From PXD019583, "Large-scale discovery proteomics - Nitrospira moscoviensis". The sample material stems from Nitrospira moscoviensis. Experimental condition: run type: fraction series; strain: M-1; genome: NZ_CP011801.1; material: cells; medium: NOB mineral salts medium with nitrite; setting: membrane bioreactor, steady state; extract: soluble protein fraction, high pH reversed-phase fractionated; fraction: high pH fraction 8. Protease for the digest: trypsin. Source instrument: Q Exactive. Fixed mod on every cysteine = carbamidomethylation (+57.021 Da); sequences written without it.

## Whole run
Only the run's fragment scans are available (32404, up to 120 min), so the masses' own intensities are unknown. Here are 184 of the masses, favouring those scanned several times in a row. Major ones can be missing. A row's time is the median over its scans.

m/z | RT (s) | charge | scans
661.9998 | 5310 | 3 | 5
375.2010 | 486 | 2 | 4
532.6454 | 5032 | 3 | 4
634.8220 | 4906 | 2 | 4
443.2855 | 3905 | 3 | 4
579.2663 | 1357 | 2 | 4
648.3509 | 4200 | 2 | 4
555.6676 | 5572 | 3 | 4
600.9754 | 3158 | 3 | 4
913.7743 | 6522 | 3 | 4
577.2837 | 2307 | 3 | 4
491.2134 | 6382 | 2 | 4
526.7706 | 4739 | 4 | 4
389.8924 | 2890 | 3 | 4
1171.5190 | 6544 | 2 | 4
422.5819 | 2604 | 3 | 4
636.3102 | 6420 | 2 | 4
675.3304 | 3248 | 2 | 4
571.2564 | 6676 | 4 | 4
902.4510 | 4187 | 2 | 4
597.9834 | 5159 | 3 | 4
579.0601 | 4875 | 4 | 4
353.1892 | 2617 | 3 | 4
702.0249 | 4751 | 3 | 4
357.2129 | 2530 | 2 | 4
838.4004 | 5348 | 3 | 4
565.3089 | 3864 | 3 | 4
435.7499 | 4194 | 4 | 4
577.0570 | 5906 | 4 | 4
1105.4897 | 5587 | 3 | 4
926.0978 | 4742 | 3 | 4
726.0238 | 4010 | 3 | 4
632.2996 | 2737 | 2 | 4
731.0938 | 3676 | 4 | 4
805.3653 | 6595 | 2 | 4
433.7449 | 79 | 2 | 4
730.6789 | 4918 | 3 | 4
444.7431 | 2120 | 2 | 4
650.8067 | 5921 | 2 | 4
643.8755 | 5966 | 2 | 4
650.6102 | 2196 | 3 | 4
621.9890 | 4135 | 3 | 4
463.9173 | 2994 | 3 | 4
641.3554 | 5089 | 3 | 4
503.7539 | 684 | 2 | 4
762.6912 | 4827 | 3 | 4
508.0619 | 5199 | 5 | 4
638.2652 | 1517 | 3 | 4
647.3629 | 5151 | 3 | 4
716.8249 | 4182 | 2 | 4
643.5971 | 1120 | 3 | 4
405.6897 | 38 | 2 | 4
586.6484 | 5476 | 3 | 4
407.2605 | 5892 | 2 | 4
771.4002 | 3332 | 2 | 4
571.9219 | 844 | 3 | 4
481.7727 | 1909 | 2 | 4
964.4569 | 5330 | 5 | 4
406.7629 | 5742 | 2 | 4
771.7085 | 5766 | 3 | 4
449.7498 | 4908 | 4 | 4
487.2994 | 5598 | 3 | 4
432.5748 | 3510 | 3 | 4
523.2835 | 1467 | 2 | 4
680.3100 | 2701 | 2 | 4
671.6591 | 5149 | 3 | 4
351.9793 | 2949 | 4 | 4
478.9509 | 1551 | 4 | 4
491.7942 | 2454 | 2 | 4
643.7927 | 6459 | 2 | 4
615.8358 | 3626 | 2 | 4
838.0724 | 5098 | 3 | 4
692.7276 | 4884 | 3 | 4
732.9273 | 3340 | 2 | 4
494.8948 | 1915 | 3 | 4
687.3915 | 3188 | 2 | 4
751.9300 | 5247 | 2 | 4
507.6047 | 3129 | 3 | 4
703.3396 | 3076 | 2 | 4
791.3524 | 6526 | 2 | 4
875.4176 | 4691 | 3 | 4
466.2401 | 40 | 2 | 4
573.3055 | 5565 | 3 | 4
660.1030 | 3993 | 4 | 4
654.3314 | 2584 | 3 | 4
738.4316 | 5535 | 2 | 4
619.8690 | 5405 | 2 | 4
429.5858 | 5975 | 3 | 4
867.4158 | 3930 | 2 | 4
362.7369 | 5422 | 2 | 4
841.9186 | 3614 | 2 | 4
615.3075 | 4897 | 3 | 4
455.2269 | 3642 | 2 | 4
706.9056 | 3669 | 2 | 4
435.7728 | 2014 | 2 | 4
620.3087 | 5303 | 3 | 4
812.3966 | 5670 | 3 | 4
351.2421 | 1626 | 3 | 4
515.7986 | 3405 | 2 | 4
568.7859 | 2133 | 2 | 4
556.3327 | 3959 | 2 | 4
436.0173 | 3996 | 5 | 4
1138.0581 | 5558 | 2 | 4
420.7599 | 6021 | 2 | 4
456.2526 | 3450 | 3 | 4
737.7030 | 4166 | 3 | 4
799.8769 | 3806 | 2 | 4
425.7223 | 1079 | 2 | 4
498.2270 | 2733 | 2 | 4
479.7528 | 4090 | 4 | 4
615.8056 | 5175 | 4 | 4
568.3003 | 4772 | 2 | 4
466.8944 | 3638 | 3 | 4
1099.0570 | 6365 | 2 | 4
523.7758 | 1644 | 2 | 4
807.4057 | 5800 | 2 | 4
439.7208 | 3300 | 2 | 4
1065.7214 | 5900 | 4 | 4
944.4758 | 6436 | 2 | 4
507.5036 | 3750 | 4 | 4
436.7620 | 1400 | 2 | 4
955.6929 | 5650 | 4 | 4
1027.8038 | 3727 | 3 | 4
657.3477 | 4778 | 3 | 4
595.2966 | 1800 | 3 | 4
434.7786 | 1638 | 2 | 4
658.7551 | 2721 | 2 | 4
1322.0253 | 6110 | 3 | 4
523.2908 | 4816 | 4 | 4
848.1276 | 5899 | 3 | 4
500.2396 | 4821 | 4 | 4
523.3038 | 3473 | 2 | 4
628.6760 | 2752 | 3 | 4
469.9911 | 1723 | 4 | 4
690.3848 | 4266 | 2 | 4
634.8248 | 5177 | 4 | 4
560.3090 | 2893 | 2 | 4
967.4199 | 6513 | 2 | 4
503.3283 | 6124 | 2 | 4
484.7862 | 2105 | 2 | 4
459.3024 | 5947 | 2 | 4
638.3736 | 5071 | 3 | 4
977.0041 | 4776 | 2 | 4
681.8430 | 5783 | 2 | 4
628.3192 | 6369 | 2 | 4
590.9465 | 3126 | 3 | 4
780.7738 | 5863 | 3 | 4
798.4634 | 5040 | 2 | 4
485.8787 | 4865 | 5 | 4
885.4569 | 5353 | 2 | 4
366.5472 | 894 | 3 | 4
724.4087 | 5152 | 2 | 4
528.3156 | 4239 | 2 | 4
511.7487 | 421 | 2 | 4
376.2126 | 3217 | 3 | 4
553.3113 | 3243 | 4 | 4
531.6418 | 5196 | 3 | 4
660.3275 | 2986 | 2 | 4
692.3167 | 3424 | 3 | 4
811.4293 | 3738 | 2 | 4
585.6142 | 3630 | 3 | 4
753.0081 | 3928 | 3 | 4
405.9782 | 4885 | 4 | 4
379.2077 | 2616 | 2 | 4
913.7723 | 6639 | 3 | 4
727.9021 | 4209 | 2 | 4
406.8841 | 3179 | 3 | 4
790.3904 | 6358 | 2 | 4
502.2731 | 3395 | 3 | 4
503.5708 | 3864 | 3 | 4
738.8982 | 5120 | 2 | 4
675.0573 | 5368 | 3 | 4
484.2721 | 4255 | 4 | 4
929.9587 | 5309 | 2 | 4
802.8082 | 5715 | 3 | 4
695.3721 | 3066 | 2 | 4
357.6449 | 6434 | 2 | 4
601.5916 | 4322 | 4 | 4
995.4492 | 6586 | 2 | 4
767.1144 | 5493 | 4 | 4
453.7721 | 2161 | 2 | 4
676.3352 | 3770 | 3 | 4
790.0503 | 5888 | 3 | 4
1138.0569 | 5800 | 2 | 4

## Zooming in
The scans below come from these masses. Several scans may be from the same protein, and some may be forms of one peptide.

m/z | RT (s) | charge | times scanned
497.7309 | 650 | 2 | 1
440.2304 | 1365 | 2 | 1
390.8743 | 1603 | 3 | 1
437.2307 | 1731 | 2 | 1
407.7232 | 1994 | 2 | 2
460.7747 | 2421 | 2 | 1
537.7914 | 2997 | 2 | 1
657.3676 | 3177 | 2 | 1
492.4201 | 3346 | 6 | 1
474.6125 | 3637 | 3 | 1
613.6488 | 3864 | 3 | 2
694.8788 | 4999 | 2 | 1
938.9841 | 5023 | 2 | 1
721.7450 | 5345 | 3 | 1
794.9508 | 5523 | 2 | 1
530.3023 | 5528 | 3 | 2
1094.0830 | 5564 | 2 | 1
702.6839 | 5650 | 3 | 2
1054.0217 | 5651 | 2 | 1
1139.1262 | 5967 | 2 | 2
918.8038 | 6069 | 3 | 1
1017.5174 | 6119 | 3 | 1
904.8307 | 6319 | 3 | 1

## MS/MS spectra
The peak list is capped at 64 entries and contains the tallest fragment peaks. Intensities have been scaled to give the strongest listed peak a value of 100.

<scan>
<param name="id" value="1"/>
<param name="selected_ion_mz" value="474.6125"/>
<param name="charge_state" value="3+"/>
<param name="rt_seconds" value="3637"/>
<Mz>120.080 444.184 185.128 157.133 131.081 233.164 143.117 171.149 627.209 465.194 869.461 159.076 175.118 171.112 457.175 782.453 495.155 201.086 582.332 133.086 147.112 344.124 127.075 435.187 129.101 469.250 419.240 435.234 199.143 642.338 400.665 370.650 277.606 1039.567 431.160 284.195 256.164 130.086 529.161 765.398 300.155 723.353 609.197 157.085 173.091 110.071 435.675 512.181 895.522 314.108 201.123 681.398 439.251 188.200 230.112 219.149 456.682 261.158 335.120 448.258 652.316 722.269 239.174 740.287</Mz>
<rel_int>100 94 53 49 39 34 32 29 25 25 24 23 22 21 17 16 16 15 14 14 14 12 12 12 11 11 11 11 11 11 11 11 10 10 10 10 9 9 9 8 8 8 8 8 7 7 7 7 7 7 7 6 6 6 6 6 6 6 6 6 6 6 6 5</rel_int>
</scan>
Suggested sequence: LAVVGLGGLGHMAVK (prob. 0.99)
Protein: Alcohol dehydrogenase, NADP-dependent (adhC, A0A0K2GIJ3)
Annotated peaks:
110.071	immonium H
129.101	y1-H2O+
130.086	y1-NH3+
147.112	y1+
157.133	a2+
185.128	b2+
284.195	b3+
435.234	y9++
448.258	y4+
642.338	y6+
869.461	y9+
1039.567	y11+
Likely also present: SAAEVALTVLHAGGK, 3+, precursor 475.27. Ions: b2+ 159.076, b3+ 230.112, y5+ 469.250, y6+ 582.332, y7+ 681.398, y8+ 782.453

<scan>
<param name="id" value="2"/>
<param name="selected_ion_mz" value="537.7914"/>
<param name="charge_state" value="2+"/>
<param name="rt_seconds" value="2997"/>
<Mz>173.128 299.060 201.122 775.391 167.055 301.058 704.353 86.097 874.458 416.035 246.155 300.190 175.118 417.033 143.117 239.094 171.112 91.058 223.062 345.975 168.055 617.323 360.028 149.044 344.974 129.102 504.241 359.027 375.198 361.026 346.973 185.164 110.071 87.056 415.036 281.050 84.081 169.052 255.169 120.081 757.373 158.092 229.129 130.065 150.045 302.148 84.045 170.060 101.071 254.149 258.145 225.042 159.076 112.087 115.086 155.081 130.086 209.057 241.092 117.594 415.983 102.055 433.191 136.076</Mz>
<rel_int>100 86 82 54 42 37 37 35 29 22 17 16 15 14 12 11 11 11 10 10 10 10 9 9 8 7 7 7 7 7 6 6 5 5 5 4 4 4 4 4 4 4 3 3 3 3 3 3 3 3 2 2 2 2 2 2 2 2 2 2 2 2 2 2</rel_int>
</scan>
Suggested sequence: SLVASLEEAR (prob. 0.99)
Protein: Uncharacterized protein (NITMOv2_0737, A0A0K2G889)
Annotated peaks:
84.045	immonium E-H2O
86.097	immonium L/I
102.055	immonium E
112.087	immonium R-NH3
143.117	int VA-CO
158.092	y1-NH3+
159.076	int AS
171.112	int VA
173.128	a2+
175.118	y1+
201.122	b2+
229.129	y2-NH3+
246.155	y2+
258.145	int VAS
300.190	b3+
375.198	y3+
504.241	y4+
617.323	y5+
704.353	y6+
757.373	y7-H2O+
775.391	y7+
874.458	y8+

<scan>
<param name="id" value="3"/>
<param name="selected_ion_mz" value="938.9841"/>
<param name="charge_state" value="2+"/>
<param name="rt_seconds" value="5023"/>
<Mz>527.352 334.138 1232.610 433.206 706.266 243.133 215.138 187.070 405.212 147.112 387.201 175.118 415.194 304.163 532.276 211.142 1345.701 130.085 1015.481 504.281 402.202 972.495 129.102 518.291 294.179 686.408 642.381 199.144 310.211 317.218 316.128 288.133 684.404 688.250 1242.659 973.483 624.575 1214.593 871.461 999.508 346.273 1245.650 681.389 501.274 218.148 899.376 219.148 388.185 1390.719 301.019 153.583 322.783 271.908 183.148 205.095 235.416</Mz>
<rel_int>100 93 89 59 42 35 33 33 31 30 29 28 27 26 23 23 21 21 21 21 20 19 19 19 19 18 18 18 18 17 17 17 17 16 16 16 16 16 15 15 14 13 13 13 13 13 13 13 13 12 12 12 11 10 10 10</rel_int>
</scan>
Suggested sequence: EGFVVLPYTNDDPIVAK (prob. 0.99)
Protein: Thiazole synthase (thiG, A0A0K2GH65)
Annotated peaks:
129.102	y1-H2O+
130.085	y1-NH3+
147.112	y1+
183.148	int LP-CO
187.070	b2+
199.144	int VV
205.095	int GF
211.142	int LP
218.148	y2+
304.163	int GFV
310.211	int VLP
316.128	b3-H2O+
317.218	y3+
334.138	b3+
405.212	a4+
415.194	b4-H2O+
433.206	b4+
504.281	a5+
527.352	y5+
532.276	b5+
642.381	y6+
706.266	int PYTNDD
871.461	y8+
972.495	y9+
1214.593	y11-H2O+
1232.610	y11+
1345.701	y12+

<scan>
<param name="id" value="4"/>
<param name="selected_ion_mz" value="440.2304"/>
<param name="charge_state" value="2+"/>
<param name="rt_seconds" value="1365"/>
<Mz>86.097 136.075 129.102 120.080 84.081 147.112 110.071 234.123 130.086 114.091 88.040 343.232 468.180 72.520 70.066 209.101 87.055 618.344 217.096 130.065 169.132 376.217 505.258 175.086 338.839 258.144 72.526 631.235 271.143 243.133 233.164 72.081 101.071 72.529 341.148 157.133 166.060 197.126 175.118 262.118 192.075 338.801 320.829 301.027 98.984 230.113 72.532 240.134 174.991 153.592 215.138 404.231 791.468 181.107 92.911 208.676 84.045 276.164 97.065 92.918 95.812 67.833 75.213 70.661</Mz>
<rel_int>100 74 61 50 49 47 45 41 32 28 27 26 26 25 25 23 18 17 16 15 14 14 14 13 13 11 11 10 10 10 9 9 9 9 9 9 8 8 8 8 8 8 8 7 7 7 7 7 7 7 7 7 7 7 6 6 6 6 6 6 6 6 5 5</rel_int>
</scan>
Suggested sequence: NFLETQK (prob. 0.99)
Protein: Thiazole synthase (thiG, A0A0K2GH65)
Annotated peaks:
84.045	immonium E-H2O
84.081	immonium K-NH3
86.097	immonium L/I
87.055	a1+
101.071	immonium Q
120.080	immonium F
129.102	y1-H2O+
130.086	y1-NH3+
147.112	y1+
234.123	a2+
258.144	y2-NH3+
262.118	b2+
376.217	y3+
505.258	y4+
618.344	y5+

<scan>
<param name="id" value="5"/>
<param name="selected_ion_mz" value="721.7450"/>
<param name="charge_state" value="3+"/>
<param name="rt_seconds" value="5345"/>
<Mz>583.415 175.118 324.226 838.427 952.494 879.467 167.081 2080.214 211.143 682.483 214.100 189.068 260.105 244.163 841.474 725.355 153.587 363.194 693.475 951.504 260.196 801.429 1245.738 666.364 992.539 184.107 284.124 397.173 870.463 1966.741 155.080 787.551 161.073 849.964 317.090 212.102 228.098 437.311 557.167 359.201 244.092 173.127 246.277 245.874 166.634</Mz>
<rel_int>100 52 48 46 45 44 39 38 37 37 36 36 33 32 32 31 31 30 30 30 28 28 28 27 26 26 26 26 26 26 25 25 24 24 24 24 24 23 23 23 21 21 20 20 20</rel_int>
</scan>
Suggested sequence: GMAASHLGILQDSTVVPLLLK (prob. 0.90)
Protein: HEAT repeat domain-containing protein (NITMOv2_0472, A0A0K2G7I7)
Annotated peaks:
161.073	a2+
189.068	b2+
260.105	b3+
260.196	y2+
324.226	int PLL
437.311	int PLLL
583.415	y5+
682.483	y6+
838.427	b9+
951.504	b10+

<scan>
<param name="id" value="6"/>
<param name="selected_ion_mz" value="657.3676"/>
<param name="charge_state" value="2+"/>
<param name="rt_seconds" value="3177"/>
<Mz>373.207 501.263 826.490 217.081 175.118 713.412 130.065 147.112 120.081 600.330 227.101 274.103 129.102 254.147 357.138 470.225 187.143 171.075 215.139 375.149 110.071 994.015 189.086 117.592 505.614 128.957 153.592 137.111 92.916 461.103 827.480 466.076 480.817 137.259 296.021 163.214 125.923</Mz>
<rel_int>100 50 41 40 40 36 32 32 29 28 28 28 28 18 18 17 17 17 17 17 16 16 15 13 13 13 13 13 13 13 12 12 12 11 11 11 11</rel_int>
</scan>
Suggested sequence: TDGTLILVGAPEK (prob. 0.99)
Protein: Alcohol dehydrogenase, NADP-dependent (adhC, A0A0K2GIJ3)
Annotated peaks:
129.102	y1-H2O+
147.112	y1+
187.143	int TL-CO
189.086	a2+
215.139	int TL
217.081	b2+
227.101	int PE
274.103	b3+
357.138	b4-H2O+
373.207	y3+
375.149	b4+
470.225	b5-H2O+
501.263	y5+
600.330	y6+
713.412	y7+
826.490	y8+

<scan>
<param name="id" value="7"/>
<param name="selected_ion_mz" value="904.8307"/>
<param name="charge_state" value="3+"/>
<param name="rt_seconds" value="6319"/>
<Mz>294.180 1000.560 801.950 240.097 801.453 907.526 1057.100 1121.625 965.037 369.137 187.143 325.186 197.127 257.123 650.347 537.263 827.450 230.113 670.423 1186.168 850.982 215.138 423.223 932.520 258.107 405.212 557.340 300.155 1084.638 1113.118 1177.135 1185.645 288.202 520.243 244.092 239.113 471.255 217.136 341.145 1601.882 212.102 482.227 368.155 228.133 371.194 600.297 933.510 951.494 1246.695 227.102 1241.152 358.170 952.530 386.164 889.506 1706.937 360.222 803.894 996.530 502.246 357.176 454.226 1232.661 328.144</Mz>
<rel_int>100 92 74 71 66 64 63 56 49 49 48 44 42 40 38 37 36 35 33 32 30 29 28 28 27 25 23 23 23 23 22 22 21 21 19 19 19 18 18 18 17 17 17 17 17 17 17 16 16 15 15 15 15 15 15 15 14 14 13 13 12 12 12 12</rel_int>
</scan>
Suggested sequence: LTQQELADLVGAARPVVSTILNEFK (prob. 0.99)
Protein: Transcriptional regulator, Crp/Fnr family (NITMOv2_1669, A0A0K2GAU4)
Annotated peaks:
187.143	a2+
197.127	b2-H2O+
212.102	int TQ-H2O
215.138	b2+
228.133	int LN
230.113	int TQ
240.097	int QE-H2O
244.092	int NE
257.123	int QQ
258.107	int QE
294.180	y2+
300.155	int LAD
325.186	b3-H2O+
357.176	int LNE
358.170	int TQQ
368.155	int QQE-H2O
371.194	int QEL
386.164	int QQE
405.212	y3-H2O+
423.223	y3+
454.226	b4-NH3+
471.255	b4+
520.243	y4-NH3+
537.263	y4+
600.297	b5+
650.347	y5+
801.453	y15++
801.950	y15++ isotope
850.982	y16++
907.526	y17++
933.510	y8-H2O+
965.037	y18++
1000.560	y19++
1057.100	y20++
1113.118	y21-NH3++
1121.625	y21++
1177.135	y22-NH3++
1185.645	y22++
1241.152	y23-NH3++
1246.695	y11+
1601.882	y15+

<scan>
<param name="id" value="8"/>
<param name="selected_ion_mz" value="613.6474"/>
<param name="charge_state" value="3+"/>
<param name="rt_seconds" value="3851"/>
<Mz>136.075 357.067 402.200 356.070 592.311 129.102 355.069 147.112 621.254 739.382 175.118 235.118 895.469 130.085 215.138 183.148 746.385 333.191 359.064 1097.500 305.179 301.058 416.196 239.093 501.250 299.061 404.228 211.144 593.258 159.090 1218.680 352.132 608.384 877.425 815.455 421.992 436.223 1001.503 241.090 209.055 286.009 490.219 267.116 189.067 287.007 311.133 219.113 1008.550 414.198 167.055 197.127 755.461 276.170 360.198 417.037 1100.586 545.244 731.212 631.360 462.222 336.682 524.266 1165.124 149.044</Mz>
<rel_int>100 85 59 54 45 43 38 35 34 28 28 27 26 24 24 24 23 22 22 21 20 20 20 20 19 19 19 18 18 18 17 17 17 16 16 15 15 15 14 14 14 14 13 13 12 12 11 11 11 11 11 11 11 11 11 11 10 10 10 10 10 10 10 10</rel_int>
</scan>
Suggested sequence: MGGTHHPLLGVFGVMSAK (prob. 0.99)
Protein: Uncharacterized protein (NITMOv2_0737, A0A0K2G889)
Annotated peaks:
129.102	y1-H2O+
130.085	y1-NH3+
147.112	y1+
189.067	b2+
305.179	y3+
311.133	b6++
416.196	b8++
436.223	y4+
501.250	b10++
592.311	y6+
593.258	a6+
621.254	b6+
739.382	y7+
895.469	y9+
1001.503	b10+
1008.550	y10+
1100.586	b11+
1218.680	y12+

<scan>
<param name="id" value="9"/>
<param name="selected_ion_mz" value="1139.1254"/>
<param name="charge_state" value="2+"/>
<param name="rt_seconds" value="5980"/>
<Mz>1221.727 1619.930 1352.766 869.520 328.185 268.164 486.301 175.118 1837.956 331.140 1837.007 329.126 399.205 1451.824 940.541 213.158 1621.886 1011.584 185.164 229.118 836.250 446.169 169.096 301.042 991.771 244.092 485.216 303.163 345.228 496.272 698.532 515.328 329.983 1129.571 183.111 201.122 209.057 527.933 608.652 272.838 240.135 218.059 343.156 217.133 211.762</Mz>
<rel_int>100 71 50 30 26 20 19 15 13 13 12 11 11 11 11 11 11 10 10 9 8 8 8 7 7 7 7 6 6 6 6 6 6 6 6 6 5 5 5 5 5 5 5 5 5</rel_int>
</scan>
Suggested sequence: LVDIGCPAVMPLAAPIGSGLGIR (prob. 0.99)
Protein: Thiazole synthase (thiG, A0A0K2GH65)
Annotated peaks:
169.096	int PA
175.118	y1+
185.164	a2+
201.122	int DI-CO
213.158	b2+
218.059	int GC
229.118	int DI
240.135	int AAP
268.164	int PAV
328.185	b3+
329.126	int CPA
331.140	int IGC
345.228	y3+
399.205	int PAVM
446.169	int DIGC
515.328	y5+
869.520	y9+
940.541	y10+
1011.584	y11+
1221.727	y13+
1352.766	y14+
1451.824	y15+
1619.930	y17+
1837.007	y19+

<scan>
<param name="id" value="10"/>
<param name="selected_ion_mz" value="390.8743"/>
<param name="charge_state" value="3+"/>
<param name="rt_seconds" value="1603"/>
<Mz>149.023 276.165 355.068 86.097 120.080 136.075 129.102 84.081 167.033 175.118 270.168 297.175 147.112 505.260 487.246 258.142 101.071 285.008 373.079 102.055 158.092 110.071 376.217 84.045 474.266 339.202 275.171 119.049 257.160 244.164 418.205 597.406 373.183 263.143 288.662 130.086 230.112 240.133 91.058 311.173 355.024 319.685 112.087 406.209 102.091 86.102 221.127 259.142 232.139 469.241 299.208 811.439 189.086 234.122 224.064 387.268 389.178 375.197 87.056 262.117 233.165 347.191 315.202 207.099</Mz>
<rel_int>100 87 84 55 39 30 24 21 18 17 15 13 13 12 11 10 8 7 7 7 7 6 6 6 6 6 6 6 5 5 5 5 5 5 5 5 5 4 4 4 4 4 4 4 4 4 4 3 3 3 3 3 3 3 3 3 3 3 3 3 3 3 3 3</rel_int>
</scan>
Compared with scan 4, the neutral mass is about 291.15 Da heavier. The peaks in common include that scan's y1+, y3+ and y4+.
Suggested sequence: YKNFLETQK (prob. 0.99)
Protein: Thiazole synthase (thiG, A0A0K2GH65)
Annotated peaks:
84.045	immonium E-H2O
84.081	immonium K-NH3
86.097	immonium L/I
87.056	immonium N
101.071	immonium Q
102.055	immonium E
120.080	immonium F
129.102	y1-H2O+
130.086	y1-NH3+
136.075	immonium Y
147.112	y1+
257.160	y2-H2O+
258.142	y2-NH3+
275.171	y2+
376.217	y3+
389.178	b3-NH3+
406.209	b3+
487.246	y4-H2O+
505.260	y4+

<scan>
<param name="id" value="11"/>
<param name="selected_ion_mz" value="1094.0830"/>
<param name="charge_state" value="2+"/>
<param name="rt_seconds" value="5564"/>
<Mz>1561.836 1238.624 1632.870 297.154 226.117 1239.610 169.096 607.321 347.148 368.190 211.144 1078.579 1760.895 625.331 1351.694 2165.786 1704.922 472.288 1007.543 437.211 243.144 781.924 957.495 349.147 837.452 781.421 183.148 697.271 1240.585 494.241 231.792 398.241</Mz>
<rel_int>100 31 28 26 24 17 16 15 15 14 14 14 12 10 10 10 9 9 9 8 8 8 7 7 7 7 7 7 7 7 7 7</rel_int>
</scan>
Suggested sequence: GLSPAGAAPLLCAGITTYSPLR isolated at M+1 (prob. 0.90)
Protein: Alcohol dehydrogenase, NADP-dependent (adhC, A0A0K2GIJ3)
Annotated peaks:
169.096	int PA
183.148	int PL-CO
211.144	int PL
226.117	int PAG
297.154	int PAGA
368.190	int PAGAA
472.288	y4+
607.321	b8-H2O+
625.331	b8+
781.421	y14++
781.924	y14++ isotope
837.452	y7+
1007.543	y9+
1078.579	y10+
1238.624	y11+
1351.694	y12+
1561.836	y14+
1632.870	y15+

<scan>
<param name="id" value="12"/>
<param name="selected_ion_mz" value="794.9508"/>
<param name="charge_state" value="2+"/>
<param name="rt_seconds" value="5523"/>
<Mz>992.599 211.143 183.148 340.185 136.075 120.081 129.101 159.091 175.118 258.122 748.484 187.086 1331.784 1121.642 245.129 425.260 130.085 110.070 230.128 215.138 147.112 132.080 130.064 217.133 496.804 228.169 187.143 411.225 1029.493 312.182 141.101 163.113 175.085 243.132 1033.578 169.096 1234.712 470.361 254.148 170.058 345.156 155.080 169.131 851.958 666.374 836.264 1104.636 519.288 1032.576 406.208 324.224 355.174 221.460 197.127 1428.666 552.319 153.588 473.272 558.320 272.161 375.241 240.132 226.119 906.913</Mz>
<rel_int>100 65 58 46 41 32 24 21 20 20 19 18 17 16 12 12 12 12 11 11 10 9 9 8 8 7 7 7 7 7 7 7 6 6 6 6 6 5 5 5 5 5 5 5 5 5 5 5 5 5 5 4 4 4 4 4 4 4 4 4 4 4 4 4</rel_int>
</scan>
Suggested sequence: AWPLEPFPLILHR (prob. 0.98)
Protein: Alcohol dehydrogenase, NADP-dependent (adhC, A0A0K2GIJ3)
Annotated peaks:
110.070	immonium H
120.081	immonium F
159.091	immonium W
175.118	y1+
230.128	a2+
258.122	b2+
324.224	int PLI
340.185	int PLE
355.174	b3+
425.260	y3+
496.804	y8++
552.319	y9-H2O++
748.484	y6+
992.599	y8+
1121.642	y9+
1234.712	y10+
1331.784	y11+

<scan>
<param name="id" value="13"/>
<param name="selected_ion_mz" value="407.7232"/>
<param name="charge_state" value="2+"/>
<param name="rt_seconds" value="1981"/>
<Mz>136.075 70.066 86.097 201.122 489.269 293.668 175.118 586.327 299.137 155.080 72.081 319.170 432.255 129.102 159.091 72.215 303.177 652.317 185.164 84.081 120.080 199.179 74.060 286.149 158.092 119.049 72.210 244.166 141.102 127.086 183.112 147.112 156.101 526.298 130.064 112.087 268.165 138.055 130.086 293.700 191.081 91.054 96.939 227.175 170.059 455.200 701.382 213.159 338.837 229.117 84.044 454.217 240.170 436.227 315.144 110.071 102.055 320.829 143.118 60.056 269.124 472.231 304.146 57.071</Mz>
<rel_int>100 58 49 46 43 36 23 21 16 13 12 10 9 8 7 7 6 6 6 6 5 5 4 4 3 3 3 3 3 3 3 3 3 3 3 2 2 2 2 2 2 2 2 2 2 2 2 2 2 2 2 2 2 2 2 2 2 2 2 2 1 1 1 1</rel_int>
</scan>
Suggested sequence: DIPGIGSR (prob. 0.99)
Protein: Uncharacterized protein (NITMOv2_0737, A0A0K2G889)
Annotated peaks:
70.066	immonium P
86.097	immonium L/I
112.087	immonium R-NH3
127.086	int PG-CO
155.080	int PG
158.092	y1-NH3+
175.118	y1+
201.122	a2+
229.117	b2+
268.165	int IPG
293.668	y6++
319.170	y3+
432.255	y4+
586.327	y6+

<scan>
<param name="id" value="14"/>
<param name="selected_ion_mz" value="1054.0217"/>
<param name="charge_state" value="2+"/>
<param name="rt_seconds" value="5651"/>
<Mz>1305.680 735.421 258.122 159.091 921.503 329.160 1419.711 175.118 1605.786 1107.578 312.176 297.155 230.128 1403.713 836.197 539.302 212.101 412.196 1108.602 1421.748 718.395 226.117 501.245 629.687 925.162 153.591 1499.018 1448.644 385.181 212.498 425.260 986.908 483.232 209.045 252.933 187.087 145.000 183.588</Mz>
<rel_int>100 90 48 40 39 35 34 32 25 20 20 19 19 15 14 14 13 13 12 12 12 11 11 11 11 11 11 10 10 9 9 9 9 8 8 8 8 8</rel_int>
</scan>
Suggested sequence: AWAATWNPTWWPVNIHR isolated at M+1 (prob. 0.98)
Protein: Uncharacterized protein (NITMOv2_0737, A0A0K2G889)
Annotated peaks:
159.091	immonium W
175.118	y1+
212.101	int NP
230.128	a2+
258.122	b2+
312.176	y2+
329.160	b3+
425.260	y3+
483.232	b5-H2O+
501.245	b5+
539.302	y4+
718.395	y6-NH3+
735.421	y6+
921.503	y7+
1107.578	y8+
1305.680	y10+
1419.711	y11+
1605.786	y12+

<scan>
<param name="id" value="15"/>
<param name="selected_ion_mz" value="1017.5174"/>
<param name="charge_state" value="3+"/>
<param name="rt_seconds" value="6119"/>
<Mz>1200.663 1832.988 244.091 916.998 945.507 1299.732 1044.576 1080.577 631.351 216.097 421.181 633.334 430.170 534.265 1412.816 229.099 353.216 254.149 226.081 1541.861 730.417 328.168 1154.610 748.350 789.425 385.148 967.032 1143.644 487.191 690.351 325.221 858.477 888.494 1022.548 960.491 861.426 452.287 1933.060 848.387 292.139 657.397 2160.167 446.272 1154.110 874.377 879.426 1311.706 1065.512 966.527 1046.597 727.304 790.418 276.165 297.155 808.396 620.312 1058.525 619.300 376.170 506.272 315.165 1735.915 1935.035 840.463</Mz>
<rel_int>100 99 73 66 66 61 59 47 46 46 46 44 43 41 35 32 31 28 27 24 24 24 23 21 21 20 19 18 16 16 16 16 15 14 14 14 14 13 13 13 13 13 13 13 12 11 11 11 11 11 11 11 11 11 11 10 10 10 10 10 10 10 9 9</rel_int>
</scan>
Suggested sequence: NEWGGSLFPMVPGHEIVGVVSQVGQAVTR (prob. 0.99)
Protein: Alcohol dehydrogenase, NADP-dependent (adhC, A0A0K2GIJ3)
Annotated peaks:
216.097	a2+
226.081	b2-H2O+
229.099	int PM
244.091	b2+
254.149	int VPG
276.165	y2+
292.139	int PGH
297.155	int VSQ-H2O
315.165	int VSQ
328.168	int PMV
376.170	int FPM
421.181	int PGHE
430.170	b3+
446.272	y4+
487.191	b4+
534.265	int PGHEI
619.300	int PMVPGH
631.351	y6+
633.334	int PGHEIV
727.304	b7-NH3+
730.417	y7+
840.463	y8-H2O+
858.477	y8+
874.377	b8-NH3+
916.998	y18++
945.507	y9+
966.527	y19++
967.032	y19++ isotope
1044.576	y10+
1080.577	y21++
1143.644	y11+
1154.110	y22++
1154.610	y22++ isotope
1200.663	y12+
1299.732	y13+
1412.816	y14+
1541.861	y15+
1832.988	y18+
2160.167	y21+

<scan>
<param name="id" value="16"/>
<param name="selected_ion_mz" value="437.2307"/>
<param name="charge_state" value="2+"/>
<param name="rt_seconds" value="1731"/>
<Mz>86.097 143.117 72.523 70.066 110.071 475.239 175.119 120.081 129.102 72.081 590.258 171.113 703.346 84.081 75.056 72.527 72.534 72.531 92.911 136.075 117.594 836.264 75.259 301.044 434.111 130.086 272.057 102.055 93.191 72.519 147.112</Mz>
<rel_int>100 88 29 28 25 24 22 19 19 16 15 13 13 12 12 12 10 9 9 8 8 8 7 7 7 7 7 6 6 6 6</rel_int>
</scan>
Suggested sequence: GILDYHR (prob. 0.98)
Protein: Transcriptional regulator, Crp/Fnr family (NITMOv2_1669, A0A0K2GAU4)
Annotated peaks:
86.097	immonium L/I
110.071	immonium H
136.075	immonium Y
143.117	a2+
171.113	b2+
175.119	y1+
475.239	y3+
590.258	y4+
703.346	y5+

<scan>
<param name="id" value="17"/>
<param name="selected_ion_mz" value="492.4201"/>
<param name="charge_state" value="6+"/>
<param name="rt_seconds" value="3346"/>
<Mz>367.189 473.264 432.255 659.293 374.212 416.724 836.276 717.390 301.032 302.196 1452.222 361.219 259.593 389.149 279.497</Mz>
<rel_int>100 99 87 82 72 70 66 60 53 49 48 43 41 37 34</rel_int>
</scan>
Suggested sequence: RAVGPHDVLIVISHCGICHSDIHQAR isolated at M+2 (prob. 0.60)
Protein: Alcohol dehydrogenase, NADP-dependent (adhC, A0A0K2GIJ3), if the peptide is right
Annotated peaks:
367.189	b7++
374.212	y3+
416.724	b8++
473.264	b9++

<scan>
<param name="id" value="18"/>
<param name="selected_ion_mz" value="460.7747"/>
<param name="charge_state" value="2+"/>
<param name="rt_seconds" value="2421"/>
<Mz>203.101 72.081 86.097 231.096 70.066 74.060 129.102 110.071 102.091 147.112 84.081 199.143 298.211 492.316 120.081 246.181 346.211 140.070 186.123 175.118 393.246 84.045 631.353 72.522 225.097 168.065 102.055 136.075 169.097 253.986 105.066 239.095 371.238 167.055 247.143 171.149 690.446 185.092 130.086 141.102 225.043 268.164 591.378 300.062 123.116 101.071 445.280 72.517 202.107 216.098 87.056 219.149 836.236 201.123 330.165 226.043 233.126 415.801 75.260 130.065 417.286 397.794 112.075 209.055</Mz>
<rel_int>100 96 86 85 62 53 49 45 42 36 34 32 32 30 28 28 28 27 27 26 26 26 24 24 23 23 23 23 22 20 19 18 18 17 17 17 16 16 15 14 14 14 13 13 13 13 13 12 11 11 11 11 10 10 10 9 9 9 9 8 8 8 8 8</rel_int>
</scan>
Suggested sequence: TEVVVFVK (prob. 0.99)
Protein: Lipoprotein (NITMOv2_4581, A0A0K2GJC6)
Annotated peaks:
72.081	immonium V
74.060	a1+
84.045	immonium E-H2O
84.081	immonium K-NH3
102.055	immonium E
120.081	immonium F
129.102	y1-H2O+
130.086	y1-NH3+
147.112	y1+
203.101	a2+
231.096	b2+
246.181	y2+
298.211	int VVV
330.165	b3+
346.211	int VVF
393.246	y3+
445.280	int VVVF
492.316	y4+
591.378	y5+
690.446	y6+

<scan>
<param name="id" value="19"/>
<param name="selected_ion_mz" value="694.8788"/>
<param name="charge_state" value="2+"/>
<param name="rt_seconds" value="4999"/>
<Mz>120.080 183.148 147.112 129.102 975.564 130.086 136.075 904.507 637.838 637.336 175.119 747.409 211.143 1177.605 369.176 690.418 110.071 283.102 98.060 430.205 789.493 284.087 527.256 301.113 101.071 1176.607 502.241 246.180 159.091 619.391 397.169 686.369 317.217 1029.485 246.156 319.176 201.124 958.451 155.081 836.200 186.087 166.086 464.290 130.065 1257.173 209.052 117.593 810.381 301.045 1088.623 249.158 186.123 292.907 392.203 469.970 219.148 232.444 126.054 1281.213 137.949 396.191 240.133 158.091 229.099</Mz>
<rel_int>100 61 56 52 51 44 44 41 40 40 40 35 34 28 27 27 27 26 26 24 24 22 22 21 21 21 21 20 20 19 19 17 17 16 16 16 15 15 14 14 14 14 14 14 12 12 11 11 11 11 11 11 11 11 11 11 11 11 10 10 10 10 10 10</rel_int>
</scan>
Suggested sequence: QGDIADVAFIIAR (prob. 0.99)
Protein: Transcriptional regulator, Crp/Fnr family (NITMOv2_1669, A0A0K2GAU4)
Annotated peaks:
101.071	a1+
120.080	immonium F
158.091	a2+
175.119	y1+
186.087	b2+
246.156	y2+
283.102	b3-H2O+
284.087	b3-NH3+
301.113	b3+
396.191	b4-H2O+
397.169	b4-NH3+
619.391	y5+
686.369	parent-NH3++
690.418	y6+
789.493	y7+
975.564	y9+

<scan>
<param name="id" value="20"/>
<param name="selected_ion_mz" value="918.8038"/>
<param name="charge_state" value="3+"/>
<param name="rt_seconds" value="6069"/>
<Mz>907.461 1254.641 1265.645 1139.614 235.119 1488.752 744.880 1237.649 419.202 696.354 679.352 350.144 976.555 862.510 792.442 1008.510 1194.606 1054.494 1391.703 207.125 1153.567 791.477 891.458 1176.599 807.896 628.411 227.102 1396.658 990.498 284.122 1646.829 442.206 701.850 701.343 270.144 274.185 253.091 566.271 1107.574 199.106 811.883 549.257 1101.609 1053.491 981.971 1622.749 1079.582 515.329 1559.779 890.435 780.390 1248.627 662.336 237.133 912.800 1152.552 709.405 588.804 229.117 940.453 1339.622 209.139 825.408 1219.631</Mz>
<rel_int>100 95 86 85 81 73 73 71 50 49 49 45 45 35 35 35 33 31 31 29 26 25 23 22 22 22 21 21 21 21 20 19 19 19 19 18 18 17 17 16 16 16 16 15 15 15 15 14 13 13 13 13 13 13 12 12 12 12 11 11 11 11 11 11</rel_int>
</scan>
Suggested sequence: RFDFILDTVSAPHDYNAYLNLLR isolated at M+1 (prob. 0.99)
Protein: Alcohol dehydrogenase, NADP-dependent (adhC, A0A0K2GIJ3)
Annotated peaks:
207.125	int PH-CO
229.117	int LD
235.119	int PH
253.091	int HD
350.144	int PHD
419.202	b3+
515.329	y4+
566.271	b4+
588.804	b10-H2O++
628.411	y5+
679.352	b5+
696.354	y11++
744.880	y12++
780.390	y13++
791.477	y6+
792.442	b6+
807.896	b14++
862.510	y7+
890.435	b7-NH3+
907.461	b7+
912.800	parent-NH3+++
976.555	y8+
981.971	b17++
990.498	b8-H2O+
1008.510	b8+
1054.494	b18-H2O++
1079.582	a9+
1107.574	b9+
1139.614	y9+
1176.599	b10-H2O+
1194.606	b10+
1237.649	a11+
1248.627	b11-NH3+
1254.641	y10+
1265.645	b11+
1391.703	y11+
1488.752	y12+
1559.779	y13+
1646.829	y14+

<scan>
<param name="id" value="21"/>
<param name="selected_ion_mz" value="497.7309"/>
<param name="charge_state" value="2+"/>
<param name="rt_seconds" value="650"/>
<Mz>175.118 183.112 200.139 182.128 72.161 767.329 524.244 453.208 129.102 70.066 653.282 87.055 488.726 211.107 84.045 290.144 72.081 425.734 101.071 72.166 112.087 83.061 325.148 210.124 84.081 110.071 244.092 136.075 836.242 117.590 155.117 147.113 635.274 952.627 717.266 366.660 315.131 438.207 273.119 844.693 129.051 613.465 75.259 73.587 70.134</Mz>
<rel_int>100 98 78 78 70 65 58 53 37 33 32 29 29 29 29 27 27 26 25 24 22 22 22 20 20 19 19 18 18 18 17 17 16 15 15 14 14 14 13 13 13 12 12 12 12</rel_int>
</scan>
Suggested sequence: QVNEAYDR (prob. 0.99)
Protein: Alcohol dehydrogenase, NADP-dependent (adhC, A0A0K2GIJ3)
Annotated peaks:
72.081	immonium V
84.045	immonium E-H2O
87.055	immonium N
101.071	a1+
112.087	immonium R-NH3
136.075	immonium Y
175.118	y1+
200.139	a2+
210.124	b2-H2O+
211.107	b2-NH3+
244.092	int NE
273.119	y2-NH3+
290.144	y2+
315.131	int NEA
325.148	b3-NH3+
453.208	y3+
488.726	parent-H2O++
524.244	y4+
635.274	y5-H2O+
653.282	y5+
767.329	y6+

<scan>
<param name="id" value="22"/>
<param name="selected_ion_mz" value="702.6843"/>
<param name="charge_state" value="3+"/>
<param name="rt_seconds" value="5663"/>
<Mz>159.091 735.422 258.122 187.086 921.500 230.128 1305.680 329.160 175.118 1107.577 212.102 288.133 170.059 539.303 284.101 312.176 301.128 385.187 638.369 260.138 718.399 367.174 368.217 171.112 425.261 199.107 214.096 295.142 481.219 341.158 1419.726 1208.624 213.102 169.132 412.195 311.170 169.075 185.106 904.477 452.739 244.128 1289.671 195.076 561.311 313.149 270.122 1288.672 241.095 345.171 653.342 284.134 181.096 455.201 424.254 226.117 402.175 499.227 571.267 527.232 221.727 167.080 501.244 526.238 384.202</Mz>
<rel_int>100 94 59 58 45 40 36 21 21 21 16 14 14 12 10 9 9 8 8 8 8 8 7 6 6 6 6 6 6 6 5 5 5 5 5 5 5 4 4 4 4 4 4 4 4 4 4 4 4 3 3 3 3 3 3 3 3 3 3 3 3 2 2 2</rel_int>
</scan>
Suggested sequence: AWAATWNPTWWPVNIHR (prob. 0.95)
Protein: Uncharacterized protein (NITMOv2_0737, A0A0K2G889)
Annotated peaks:
159.091	immonium W
171.112	int PT-CO
175.118	y1+
181.096	int PT-H2O
199.107	int PT
212.102	int NP
226.117	int AAT-H2O
230.128	a2+
244.128	int AAT
258.122	b2+
260.138	int TW-CO
270.122	int TW-H2O
288.133	int TW
301.128	int WN
311.170	int PVN
312.176	y2+
313.149	int NPT
329.160	b3+
367.174	int PTW-H2O
368.217	y6++
385.187	int PTW
402.175	int TWN
424.254	int PVNI
425.261	y3+
452.739	y7-NH3++
499.227	int TWNP
501.244	b5+
539.303	y4+
561.311	int PVNIH
571.267	int PTWW
638.369	y5+
653.342	y10++
718.399	y6-NH3+
735.422	y6+
904.477	y7-NH3+
921.500	y7+
1107.577	y8+
1208.624	y9+
1305.680	y10+
1419.726	y11+

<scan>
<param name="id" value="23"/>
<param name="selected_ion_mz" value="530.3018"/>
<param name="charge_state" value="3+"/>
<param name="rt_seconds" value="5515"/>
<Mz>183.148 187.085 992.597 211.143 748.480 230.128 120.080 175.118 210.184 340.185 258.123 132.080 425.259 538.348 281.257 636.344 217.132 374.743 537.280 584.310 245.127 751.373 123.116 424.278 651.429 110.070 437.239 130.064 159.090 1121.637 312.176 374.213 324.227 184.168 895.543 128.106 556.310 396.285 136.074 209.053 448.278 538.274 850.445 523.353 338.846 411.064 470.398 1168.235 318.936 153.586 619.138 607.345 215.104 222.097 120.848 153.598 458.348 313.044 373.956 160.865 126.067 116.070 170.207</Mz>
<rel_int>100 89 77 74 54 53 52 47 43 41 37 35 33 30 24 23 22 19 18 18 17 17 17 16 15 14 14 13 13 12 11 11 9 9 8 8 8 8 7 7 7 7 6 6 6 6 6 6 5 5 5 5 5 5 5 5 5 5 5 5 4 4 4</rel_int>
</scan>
The same neutral mass as scan 12, at another charge and at about the same time. Shared peaks include that scan's b2+, y1+, y3+, y6+, y8+ and y9+.
Suggested sequence: AWPLEPFPLILHR (prob. 0.99)
Protein: Alcohol dehydrogenase, NADP-dependent (adhC, A0A0K2GIJ3)
Annotated peaks:
110.070	immonium H
120.080	immonium F
159.090	immonium W
175.118	y1+
230.128	a2+
258.123	b2+
312.176	y2+
324.227	int PLI
340.185	int PLE
374.743	y6++
425.259	y3+
437.239	int PLEP
448.278	y7++
538.348	y4+
651.429	y5+
748.480	y6+
895.543	y7+
992.597	y8+
1121.637	y9+

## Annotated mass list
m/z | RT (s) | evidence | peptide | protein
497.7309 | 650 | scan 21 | QVNEAYDR | adhC
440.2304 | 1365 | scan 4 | NFLETQK | thiG
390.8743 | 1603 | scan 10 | YKNFLETQK | thiG
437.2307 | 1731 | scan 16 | GILDYHR | Transcriptional regulator, Crp/Fnr family (A0A0K2GAU4)
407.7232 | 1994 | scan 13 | DIPGIGSR | Uncharacterized protein (A0A0K2G889)
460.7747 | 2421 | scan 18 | TEVVVFVK | Lipoprotein (A0A0K2GJC6)
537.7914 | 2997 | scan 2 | SLVASLEEAR | Uncharacterized protein (A0A0K2G889)
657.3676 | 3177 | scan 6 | TDGTLILVGAPEK | adhC
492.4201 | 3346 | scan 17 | RAVGPHDVLIVISHCGICHSDIHQAR isolated at M+2 (uncertain) | adhC, if the peptide is right
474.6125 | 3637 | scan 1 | LAVVGLGGLGHMAVK | adhC
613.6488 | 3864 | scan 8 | MGGTHHPLLGVFGVMSAK | Uncharacterized protein (A0A0K2G889)
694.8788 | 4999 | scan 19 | QGDIADVAFIIAR | Transcriptional regulator, Crp/Fnr family (A0A0K2GAU4)
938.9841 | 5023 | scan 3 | EGFVVLPYTNDDPIVAK | thiG
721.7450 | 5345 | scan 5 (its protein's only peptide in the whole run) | GMAASHLGILQDSTVVPLLLK | HEAT repeat domain-containing protein (A0A0K2G7I7) (rests on one peptide)
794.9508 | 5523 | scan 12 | AWPLEPFPLILHR | adhC
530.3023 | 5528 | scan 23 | AWPLEPFPLILHR | adhC
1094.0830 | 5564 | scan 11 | GLSPAGAAPLLCAGITTYSPLR isolated at M+1 | adhC
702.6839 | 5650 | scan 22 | AWAATWNPTWWPVNIHR | Uncharacterized protein (A0A0K2G889)
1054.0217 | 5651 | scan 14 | AWAATWNPTWWPVNIHR isolated at M+1 | Uncharacterized protein (A0A0K2G889)
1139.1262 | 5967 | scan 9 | LVDIGCPAVMPLAAPIGSGLGIR | thiG
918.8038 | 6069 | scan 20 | RFDFILDTVSAPHDYNAYLNLLR isolated at M+1 | adhC
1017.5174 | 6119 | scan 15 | NEWGGSLFPMVPGHEIVGVVSQVGQAVTR | adhC
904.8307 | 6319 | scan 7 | LTQQELADLVGAARPVVSTILNEFK | Transcriptional regulator, Crp/Fnr family (A0A0K2GAU4)

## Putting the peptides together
- Scans 1, 6, 11, 12, 15, 20, 21 and 23: 7 peptides of Alcohol dehydrogenase, NADP-dependent (adhC, A0A0K2GIJ3). These scans cover residues 50-78, 147-168, 178-192, 237-285 and 322-329 of its 347 residues. Scan 17 may belong here too.
- Scans 2, 8, 13, 14 and 22: 4 peptides of Uncharacterized protein (NITMOv2_0737, A0A0K2G889). These scans cover residues 48-55, 215-231, 368-377 and 379-396 of its 611 residues.
- Scans 3, 4, 9 and 10: 4 peptides of Thiazole synthase (thiG, A0A0K2GH65). These scans cover residues 24-32, 127-143 and 145-167 of its 257 residues.
- Scans 7, 16 and 19: 3 peptides of Transcriptional regulator, Crp/Fnr family (NITMOv2_1669, A0A0K2GAU4). These scans cover residues 39-51, 175-199 and 202-208 of its 220 residues.